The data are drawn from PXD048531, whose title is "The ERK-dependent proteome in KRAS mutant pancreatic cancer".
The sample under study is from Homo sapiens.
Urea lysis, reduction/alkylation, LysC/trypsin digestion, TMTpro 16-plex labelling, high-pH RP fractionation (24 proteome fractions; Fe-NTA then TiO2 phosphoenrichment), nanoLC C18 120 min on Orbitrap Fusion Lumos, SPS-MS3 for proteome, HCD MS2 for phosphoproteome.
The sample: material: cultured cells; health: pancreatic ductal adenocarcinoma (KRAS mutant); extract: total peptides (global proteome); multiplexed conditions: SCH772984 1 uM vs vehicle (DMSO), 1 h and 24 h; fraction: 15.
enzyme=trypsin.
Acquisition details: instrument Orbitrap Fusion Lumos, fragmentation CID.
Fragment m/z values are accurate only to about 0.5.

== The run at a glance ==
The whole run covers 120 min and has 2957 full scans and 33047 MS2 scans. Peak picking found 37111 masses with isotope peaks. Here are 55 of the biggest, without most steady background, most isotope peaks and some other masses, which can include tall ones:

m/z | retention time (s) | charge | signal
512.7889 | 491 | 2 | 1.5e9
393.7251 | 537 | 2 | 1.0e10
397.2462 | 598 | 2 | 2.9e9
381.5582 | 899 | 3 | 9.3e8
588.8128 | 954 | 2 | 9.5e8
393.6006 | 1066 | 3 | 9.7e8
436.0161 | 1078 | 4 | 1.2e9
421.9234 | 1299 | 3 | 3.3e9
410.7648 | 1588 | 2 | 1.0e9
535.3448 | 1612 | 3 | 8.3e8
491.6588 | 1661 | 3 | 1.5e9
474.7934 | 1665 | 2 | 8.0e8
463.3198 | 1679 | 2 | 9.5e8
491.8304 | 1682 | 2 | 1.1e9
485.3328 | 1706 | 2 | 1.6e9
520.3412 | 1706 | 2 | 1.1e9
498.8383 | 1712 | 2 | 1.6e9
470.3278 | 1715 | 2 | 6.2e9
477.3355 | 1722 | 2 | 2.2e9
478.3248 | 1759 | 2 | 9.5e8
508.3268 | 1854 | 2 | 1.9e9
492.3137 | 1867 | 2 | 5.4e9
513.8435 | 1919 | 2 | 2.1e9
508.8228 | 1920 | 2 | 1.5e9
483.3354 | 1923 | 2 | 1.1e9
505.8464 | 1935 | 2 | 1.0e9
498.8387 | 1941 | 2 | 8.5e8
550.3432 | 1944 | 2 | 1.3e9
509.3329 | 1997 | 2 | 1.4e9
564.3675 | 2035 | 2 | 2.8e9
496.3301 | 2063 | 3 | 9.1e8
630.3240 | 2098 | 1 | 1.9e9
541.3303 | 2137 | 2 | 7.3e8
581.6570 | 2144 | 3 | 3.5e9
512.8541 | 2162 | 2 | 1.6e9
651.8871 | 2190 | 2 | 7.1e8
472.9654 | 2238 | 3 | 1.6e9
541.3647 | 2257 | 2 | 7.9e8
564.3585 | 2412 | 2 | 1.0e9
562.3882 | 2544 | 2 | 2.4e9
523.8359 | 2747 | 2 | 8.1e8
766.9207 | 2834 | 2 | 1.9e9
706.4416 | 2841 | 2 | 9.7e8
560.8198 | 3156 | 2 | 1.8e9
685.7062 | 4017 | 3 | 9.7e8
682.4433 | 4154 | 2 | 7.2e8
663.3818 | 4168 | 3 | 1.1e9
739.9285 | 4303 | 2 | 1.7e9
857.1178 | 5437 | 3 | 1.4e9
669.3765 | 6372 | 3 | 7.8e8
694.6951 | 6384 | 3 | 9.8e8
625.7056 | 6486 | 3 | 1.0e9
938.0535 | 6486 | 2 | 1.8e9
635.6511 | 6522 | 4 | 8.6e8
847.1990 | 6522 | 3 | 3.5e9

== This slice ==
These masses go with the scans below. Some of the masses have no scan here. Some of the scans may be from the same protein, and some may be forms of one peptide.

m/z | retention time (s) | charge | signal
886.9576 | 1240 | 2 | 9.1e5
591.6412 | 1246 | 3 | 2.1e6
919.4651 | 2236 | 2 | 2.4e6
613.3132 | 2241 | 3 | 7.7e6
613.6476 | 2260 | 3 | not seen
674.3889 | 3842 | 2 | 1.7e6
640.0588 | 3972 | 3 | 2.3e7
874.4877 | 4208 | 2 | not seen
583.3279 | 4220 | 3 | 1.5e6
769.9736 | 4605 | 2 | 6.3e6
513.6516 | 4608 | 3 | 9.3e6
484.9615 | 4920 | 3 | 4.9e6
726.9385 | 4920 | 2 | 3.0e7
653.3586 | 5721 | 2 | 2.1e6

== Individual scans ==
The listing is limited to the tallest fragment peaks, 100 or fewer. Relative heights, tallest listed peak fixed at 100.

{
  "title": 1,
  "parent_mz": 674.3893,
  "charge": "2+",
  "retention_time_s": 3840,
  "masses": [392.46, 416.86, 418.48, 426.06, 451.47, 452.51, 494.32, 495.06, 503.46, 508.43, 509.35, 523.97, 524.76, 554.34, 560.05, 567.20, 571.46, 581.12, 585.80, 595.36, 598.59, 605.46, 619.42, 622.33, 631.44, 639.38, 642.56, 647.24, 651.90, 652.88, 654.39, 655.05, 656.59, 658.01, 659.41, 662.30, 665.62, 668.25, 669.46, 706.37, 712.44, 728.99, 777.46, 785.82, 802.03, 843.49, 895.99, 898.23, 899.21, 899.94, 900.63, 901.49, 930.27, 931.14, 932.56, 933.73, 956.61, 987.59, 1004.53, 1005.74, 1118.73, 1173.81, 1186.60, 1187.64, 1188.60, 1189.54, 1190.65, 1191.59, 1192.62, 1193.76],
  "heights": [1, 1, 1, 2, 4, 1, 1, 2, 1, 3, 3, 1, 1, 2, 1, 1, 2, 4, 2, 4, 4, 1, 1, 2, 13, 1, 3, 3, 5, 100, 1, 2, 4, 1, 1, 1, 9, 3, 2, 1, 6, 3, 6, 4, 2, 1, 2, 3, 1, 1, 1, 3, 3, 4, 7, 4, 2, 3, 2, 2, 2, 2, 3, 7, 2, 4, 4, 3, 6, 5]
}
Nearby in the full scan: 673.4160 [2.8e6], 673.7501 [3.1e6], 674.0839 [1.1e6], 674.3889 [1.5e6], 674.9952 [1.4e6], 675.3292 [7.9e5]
Candidate: [+304.2071]-SLNSAPLWR
Certainty: 90%
Identified fragments: 571.46 y4; 642.56 y5; 777.46 b5; 987.59 b7; 554.34 y4-17; 712.44 y6-17; 665.62 precursor-18(2+)

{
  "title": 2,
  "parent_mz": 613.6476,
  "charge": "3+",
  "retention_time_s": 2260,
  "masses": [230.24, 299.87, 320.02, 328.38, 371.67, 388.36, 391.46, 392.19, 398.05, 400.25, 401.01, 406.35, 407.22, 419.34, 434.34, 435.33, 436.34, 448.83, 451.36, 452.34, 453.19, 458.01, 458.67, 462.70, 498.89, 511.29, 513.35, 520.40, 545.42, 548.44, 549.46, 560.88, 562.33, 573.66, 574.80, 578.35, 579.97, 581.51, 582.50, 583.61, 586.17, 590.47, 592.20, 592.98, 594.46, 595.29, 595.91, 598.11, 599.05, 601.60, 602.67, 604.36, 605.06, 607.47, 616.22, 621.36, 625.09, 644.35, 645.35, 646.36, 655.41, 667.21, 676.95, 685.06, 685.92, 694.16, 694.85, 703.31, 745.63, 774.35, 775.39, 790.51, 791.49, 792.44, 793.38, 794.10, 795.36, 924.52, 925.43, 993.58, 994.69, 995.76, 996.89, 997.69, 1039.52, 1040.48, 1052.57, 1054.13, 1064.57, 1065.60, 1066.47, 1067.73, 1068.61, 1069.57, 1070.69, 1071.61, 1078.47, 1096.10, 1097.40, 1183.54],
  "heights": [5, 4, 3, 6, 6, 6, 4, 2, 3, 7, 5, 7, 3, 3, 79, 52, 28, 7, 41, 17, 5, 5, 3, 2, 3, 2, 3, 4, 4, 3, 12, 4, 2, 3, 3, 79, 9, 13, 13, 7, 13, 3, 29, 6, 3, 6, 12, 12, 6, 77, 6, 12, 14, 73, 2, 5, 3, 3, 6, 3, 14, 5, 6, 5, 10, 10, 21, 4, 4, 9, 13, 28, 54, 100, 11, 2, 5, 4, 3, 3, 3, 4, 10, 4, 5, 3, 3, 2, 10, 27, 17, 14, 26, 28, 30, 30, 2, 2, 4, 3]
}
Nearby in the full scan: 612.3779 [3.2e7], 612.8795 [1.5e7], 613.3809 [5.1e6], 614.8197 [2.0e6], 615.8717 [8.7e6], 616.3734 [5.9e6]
Candidate: [+304.2071]-NTFQEDGSGM[+15.9949]K[+304.2071] isolated at M+1
Certainty: 99%
Identified fragments: 451.36 y1; 598.11 y2; 655.41 y3; 400.25 y5(2+); 586.17 y8(2+); 419.34 b1; 795.36 b4; 924.52 b5; 1039.52 b6; 1183.54 b8; 592.20 b8(2+); 694.16 b10(2+); 434.34 y1-17; 607.47 precursor-18(3+); 452.34 y1+i; 599.05 y2+i; 925.43 b5+i; 1040.48 b6+i

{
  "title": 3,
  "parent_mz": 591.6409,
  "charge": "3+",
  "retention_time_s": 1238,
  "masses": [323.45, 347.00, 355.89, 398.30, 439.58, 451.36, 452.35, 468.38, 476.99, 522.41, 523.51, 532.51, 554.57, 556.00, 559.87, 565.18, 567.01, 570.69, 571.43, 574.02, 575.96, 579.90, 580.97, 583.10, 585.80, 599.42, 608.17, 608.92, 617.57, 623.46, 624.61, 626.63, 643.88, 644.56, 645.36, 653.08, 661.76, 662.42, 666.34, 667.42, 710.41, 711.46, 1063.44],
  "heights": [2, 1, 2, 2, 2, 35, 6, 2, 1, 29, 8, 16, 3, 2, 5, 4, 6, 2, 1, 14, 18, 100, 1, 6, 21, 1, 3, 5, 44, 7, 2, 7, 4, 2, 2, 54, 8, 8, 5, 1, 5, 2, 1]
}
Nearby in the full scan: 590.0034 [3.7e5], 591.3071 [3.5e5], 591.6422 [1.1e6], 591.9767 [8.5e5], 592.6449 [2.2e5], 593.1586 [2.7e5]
Candidate: [+304.2071]-SNC[+57.0215]PDGQSTAK[+304.2071]
Certainty: 99%
Identified fragments: 451.36 y1; 522.41 y2; 623.46 y3; 710.41 y4; 554.57 y8(2+); 666.34 b3; 532.51 b7(2+); 575.96 b8(2+); 661.76 b10(2+); 567.01 b8-18(2+); 617.57 b9-18(2+); 653.08 b10-18(2+); 585.80 precursor-18(3+); 452.35 y1+i; 523.51 y2+i; 624.61 y3+i; 667.42 b3+i; 711.46 y4+i

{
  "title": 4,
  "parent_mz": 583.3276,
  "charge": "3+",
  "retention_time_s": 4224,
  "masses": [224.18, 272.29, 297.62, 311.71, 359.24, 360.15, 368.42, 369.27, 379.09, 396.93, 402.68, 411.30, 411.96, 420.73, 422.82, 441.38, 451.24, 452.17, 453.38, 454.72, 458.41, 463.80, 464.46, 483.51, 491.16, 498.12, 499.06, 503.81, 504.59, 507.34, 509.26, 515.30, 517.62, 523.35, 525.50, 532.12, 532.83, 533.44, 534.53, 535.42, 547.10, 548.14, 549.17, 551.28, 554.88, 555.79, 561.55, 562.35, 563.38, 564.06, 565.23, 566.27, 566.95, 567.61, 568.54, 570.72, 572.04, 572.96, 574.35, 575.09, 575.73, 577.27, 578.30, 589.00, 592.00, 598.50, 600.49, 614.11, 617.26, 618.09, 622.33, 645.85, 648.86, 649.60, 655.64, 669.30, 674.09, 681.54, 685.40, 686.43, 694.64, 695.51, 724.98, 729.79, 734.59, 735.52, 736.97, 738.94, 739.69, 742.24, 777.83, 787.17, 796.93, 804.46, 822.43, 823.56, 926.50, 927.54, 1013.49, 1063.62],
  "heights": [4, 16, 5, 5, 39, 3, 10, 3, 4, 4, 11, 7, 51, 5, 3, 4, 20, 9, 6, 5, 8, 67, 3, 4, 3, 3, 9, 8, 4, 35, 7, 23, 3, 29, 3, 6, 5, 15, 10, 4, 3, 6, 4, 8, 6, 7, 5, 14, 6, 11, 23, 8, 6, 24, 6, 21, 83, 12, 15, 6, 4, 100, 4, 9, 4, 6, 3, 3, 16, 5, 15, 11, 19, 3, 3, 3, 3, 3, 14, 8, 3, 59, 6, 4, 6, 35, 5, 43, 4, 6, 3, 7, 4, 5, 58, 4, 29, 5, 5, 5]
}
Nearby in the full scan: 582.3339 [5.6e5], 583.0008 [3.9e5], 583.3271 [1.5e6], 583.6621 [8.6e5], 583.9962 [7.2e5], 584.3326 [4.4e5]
Candidate: [+304.2071]-M[+15.9949]GLLSPSGIGGVSPR
Certainty: 99%
Identified fragments: 272.29 y2; 359.24 y3; 515.30 y5; 685.40 y7; 926.50 y10; 463.80 y10(2+); 1013.49 y11; 507.34 y11(2+); 564.06 y12(2+); 648.86 y14(2+); 509.26 b2; 622.33 b3; 735.52 b4; 368.42 b4(2+); 822.43 b5; 1063.62 b8; 589.00 b9(2+); 617.26 b10(2+); 645.85 b11(2+); 695.51 b12(2+); 738.94 b13(2+); 804.46 b5-18; 523.35 b8-18(2+); 577.27 precursor-18(3+); 360.15 y3+i; 823.56 b5+i; 927.54 y10+i

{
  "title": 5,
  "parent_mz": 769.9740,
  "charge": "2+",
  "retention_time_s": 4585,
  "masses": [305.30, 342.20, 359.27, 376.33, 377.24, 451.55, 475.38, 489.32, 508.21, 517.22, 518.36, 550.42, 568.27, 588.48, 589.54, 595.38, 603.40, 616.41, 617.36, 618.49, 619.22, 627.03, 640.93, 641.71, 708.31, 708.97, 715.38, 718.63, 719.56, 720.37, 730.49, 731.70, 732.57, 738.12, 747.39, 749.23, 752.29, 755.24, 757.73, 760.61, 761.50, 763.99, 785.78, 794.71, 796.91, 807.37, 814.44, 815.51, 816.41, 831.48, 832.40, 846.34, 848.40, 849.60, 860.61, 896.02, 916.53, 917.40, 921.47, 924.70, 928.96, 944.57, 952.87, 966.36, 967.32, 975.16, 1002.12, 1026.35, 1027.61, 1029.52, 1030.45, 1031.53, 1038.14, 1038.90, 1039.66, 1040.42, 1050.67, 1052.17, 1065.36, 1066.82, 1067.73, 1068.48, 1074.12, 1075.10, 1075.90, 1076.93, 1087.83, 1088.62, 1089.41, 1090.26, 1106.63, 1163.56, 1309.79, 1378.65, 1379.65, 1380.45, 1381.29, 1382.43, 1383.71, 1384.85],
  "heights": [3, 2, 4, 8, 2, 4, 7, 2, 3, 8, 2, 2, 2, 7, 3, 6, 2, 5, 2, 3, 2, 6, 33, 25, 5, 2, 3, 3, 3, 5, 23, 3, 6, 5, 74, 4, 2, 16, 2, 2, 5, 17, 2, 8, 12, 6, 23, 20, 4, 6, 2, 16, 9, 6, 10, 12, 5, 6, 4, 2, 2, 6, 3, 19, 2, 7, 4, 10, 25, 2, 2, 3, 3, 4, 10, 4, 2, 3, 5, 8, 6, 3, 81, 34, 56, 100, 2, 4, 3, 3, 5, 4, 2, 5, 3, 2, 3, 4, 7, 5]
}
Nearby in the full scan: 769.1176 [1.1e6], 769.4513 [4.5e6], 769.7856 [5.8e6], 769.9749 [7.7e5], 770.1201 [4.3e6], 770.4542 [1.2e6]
Candidate: [+304.2071]-ALENVLSGK[+304.2071]
Certainty: 90%
Identified fragments: 508.21 y2; 595.38 y3; 921.47 y6; 1050.67 y7; 376.33 b1; 489.32 b2; 618.49 b3; 732.57 b4; 831.48 b5; 944.57 b6; 1031.53 b7; 1088.62 b8; 715.38 b4-17; 814.44 b5-17; 377.24 b1+i; 832.40 b5+i

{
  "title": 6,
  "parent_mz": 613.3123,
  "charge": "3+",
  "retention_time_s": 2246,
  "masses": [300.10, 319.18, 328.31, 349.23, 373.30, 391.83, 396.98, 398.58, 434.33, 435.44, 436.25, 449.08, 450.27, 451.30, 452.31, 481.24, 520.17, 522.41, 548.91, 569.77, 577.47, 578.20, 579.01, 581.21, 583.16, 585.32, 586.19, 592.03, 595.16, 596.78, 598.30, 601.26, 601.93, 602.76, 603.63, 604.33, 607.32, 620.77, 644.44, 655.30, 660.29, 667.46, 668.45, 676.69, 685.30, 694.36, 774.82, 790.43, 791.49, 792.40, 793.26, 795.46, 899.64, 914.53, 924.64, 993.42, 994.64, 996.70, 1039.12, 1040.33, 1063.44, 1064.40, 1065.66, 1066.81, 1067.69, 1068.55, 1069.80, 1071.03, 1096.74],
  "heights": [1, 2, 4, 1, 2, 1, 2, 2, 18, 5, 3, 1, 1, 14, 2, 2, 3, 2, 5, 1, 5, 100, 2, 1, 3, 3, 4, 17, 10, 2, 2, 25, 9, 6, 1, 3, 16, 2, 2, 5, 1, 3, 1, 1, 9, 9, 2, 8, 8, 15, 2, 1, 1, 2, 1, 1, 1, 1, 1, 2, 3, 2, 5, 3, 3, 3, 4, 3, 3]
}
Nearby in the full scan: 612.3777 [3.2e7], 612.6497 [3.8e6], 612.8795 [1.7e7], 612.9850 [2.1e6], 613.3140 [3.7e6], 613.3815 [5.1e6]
Candidate: [+304.2071]-NTFQEDGSGM[+15.9949]K[+304.2071]
Certainty: 99%
Identified fragments: 451.30 y1; 598.30 y2; 655.30 y3; 328.31 y3(2+); 586.19 y8(2+); 667.46 b3; 548.91 b7(2+); 592.03 b8(2+); 620.77 b9(2+); 694.36 b10(2+); 434.33 y1-17; 578.20 y8-17(2+); 685.30 b10-18(2+); 607.32 precursor-18(3+); 435.44 y1-17+i; 452.31 y1+i; 668.45 b3+i

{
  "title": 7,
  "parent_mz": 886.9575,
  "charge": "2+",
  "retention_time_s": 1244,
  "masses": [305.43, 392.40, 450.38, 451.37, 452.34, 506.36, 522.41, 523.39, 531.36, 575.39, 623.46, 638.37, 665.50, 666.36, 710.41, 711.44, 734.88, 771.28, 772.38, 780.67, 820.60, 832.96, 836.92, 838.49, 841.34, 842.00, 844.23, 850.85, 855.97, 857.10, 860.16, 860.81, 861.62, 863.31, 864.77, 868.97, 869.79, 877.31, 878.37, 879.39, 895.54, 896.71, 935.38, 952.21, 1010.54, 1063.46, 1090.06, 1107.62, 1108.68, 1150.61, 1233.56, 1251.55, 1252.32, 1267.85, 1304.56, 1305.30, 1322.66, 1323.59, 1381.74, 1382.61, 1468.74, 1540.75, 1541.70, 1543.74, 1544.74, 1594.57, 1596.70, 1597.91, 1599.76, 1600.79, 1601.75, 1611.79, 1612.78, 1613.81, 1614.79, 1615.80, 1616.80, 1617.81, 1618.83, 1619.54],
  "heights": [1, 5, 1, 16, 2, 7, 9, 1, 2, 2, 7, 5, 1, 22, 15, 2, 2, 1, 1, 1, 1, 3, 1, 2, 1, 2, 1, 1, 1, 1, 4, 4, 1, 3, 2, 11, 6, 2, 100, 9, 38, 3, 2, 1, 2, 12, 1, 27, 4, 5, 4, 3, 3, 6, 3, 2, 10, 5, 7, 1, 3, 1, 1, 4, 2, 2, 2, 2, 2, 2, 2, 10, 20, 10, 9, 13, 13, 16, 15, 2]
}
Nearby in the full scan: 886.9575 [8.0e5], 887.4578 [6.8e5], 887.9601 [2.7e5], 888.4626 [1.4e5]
Same neutral mass as scan 3, at another charge and at about the same time. The peaks in common include that scan's b3, y1, y2, y3 and y4.
Candidate: [+304.2071]-SNC[+57.0215]PDGQSTAK[+304.2071]
Certainty: 99%
Identified fragments: 451.37 y1; 522.41 y2; 623.46 y3; 710.41 y4; 895.54 y6; 1107.62 y8; 1381.74 y10; 392.40 b1; 506.36 b2; 666.36 b3; 1063.46 b7; 1150.61 b8; 1251.55 b9; 1322.66 b10; 1233.56 b9-18; 1304.56 b10-18; 638.37 a3; 452.34 y1+i; 523.39 y2+i; 711.44 y4+i; 896.71 y6+i; 1108.68 y8+i; 1323.59 b10+i; 1382.61 y10+i

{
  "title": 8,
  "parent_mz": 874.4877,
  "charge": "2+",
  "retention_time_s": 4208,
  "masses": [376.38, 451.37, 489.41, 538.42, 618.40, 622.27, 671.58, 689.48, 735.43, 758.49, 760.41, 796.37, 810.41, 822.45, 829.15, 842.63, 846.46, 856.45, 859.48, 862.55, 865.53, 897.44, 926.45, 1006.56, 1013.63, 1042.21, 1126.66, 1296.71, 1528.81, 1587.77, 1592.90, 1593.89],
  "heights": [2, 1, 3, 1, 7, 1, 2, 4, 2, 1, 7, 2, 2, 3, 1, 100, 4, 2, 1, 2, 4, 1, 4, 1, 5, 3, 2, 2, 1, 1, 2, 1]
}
The same neutral mass as scan 4, in a different charge state and at about the same time. The peaks in common include scan 4's b4, b5, y10 and y11.
Candidate: [+304.2071]-M[+15.9949]GLLSPSGIGGVSPR
Certainty: 90%
Identified fragments: 926.45 y10; 1013.63 y11; 735.43 b4; 822.45 b5; 1006.56 b7; 865.53 precursor-18(2+)

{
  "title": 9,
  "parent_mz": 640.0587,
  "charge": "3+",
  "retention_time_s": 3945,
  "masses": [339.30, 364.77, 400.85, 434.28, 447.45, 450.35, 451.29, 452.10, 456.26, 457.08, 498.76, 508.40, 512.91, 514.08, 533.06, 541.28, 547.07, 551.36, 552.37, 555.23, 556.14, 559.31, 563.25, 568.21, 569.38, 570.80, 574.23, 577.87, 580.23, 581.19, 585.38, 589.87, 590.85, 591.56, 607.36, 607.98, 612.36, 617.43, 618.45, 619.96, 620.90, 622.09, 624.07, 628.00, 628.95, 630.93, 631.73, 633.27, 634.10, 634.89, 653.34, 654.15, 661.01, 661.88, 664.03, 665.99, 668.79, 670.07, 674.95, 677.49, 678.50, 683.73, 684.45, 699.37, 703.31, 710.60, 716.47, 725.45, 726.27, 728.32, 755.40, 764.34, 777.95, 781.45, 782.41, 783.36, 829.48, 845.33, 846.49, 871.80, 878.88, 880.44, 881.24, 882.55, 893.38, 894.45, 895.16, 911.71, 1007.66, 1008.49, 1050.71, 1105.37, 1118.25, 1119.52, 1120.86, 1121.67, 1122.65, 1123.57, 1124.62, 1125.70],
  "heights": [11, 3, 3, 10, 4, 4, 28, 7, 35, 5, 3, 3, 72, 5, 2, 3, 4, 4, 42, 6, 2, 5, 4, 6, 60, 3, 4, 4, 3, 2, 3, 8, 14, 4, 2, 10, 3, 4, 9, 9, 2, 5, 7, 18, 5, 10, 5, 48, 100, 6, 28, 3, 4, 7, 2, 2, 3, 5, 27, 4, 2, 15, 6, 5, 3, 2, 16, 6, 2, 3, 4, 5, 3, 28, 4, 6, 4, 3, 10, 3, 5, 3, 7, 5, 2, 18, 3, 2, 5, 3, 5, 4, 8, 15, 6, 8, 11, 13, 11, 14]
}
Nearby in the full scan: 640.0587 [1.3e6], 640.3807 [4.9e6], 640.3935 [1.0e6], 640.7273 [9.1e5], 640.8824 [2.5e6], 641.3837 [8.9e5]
Candidate: [+304.2071]-VLEHQLLQTTK[+304.2071]
Certainty: 99%
Identified fragments: 451.29 y1; 552.37 y2; 653.34 y3; 781.45 y4; 894.45 y5; 1007.66 y6; 783.36 b4; 456.26 b5(2+); 512.91 b6(2+); 569.38 b7(2+); 633.27 b8(2+); 683.73 b9(2+); 434.28 y1-17; 628.00 y8-18(2+); 674.95 b9-18(2+); 618.45 a3; 634.10 precursor-18(3+); 452.10 y1+i; 654.15 y3+i; 782.41 y4+i; 1008.49 y6+i

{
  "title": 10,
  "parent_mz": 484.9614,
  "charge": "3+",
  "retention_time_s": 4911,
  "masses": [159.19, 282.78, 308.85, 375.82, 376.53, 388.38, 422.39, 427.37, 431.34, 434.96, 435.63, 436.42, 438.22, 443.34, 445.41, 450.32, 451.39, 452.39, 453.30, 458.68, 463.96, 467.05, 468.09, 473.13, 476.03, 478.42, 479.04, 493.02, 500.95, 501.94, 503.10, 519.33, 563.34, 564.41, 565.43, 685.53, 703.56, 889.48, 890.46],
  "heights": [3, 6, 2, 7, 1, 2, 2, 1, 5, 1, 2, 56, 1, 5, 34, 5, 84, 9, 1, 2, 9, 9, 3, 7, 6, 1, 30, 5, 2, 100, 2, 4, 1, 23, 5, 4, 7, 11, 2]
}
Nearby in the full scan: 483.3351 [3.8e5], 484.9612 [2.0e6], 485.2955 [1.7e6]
Candidate: [+304.2071]-DVPSWLK[+304.2071]
Certainty: 98%
Identified fragments: 451.39 y1; 564.41 y2; 282.78 y2(2+); 375.82 y3(2+); 519.33 b2; 703.56 b4; 889.48 b5; 445.41 b5(2+); 501.94 b6(2+); 436.42 b5-18(2+); 493.02 b6-18(2+); 479.04 precursor-18(3+); 159.19 immonium W; 452.39 y1+i; 565.43 y2+i; 890.46 b5+i

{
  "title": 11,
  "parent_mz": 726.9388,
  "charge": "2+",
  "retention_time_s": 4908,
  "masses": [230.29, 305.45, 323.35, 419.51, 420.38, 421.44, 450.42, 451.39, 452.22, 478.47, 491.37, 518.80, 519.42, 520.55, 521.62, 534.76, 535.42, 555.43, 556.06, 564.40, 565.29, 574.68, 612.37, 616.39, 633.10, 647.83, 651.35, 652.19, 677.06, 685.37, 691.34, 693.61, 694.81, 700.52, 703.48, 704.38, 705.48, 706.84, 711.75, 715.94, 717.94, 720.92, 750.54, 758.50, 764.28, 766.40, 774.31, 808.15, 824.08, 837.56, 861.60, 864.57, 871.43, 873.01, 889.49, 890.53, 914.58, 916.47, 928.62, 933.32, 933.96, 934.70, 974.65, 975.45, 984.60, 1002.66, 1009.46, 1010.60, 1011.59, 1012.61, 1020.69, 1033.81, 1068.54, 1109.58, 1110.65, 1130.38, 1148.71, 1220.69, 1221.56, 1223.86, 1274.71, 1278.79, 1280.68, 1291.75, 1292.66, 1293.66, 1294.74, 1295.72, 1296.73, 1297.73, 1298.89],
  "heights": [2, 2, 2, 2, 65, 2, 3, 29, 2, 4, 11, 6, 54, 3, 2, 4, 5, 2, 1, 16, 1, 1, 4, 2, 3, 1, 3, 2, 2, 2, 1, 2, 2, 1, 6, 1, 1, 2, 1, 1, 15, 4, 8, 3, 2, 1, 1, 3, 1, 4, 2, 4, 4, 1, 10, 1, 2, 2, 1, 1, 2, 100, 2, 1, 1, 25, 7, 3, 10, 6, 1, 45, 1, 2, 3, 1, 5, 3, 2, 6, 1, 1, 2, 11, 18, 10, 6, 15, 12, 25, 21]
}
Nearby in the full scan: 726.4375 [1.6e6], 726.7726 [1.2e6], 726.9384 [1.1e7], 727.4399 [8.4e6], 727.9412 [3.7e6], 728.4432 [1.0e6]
Same neutral mass as scan 10, in a different charge state and at about the same time. Shared peaks include scan 10's b2, b4, b5, y1 and y2.
Candidate: [+304.2071]-DVPSWLK[+304.2071]
Certainty: 99%
Identified fragments: 451.39 y1; 564.40 y2; 750.54 y3; 837.56 y4; 419.51 y4(2+); 934.70 y5; 1033.81 y6; 420.38 b1; 519.42 b2; 616.39 b3; 703.48 b4; 889.49 b5; 1002.66 b6; 491.37 a2; 861.60 a5; 717.94 precursor-18(2+); 421.44 b1+i; 452.22 y1+i; 520.55 b2+i; 565.29 y2+i; 704.38 b4+i; 890.53 b5+i

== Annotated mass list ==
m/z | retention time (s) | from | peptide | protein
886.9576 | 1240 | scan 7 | [+304.2071]-SNC[+57.0215]PDGQSTAK[+304.2071] | ICAM1
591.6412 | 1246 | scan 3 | [+304.2071]-SNC[+57.0215]PDGQSTAK[+304.2071] | ICAM1
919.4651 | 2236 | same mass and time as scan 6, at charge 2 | [+304.2071]-NTFQEDGSGM[+15.9949]K[+304.2071] | SAMD4B
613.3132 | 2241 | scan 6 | [+304.2071]-NTFQEDGSGM[+15.9949]K[+304.2071] | SAMD4B
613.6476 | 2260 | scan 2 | [+304.2071]-NTFQEDGSGM[+15.9949]K[+304.2071] isolated at M+1 | SAMD4B
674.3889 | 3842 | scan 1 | [+304.2071]-SLNSAPLWR | ZZEF1
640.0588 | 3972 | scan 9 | [+304.2071]-VLEHQLLQTTK[+304.2071] | TXNDC9
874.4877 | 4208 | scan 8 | [+304.2071]-M[+15.9949]GLLSPSGIGGVSPR | SAMD4B
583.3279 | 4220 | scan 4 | [+304.2071]-M[+15.9949]GLLSPSGIGGVSPR | SAMD4B
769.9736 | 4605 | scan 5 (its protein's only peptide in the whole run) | [+304.2071]-ALENVLSGK[+304.2071] | NDUFA2 (rests on one peptide)
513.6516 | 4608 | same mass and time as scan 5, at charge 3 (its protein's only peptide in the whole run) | [+304.2071]-ALENVLSGK[+304.2071] | NDUFA2 (rests on one peptide)
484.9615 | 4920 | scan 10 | [+304.2071]-DVPSWLK[+304.2071] | SAMD4B
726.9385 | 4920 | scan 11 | [+304.2071]-DVPSWLK[+304.2071] | SAMD4B
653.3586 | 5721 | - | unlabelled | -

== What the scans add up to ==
- Scans 2, 4, 6, 8, 10 and 11: 3 peptides of Protein Smaug homolog 2 (SAMD4B, Q5PRF9). These scans cover residues 292-309 and 588-602 of its 694 residues.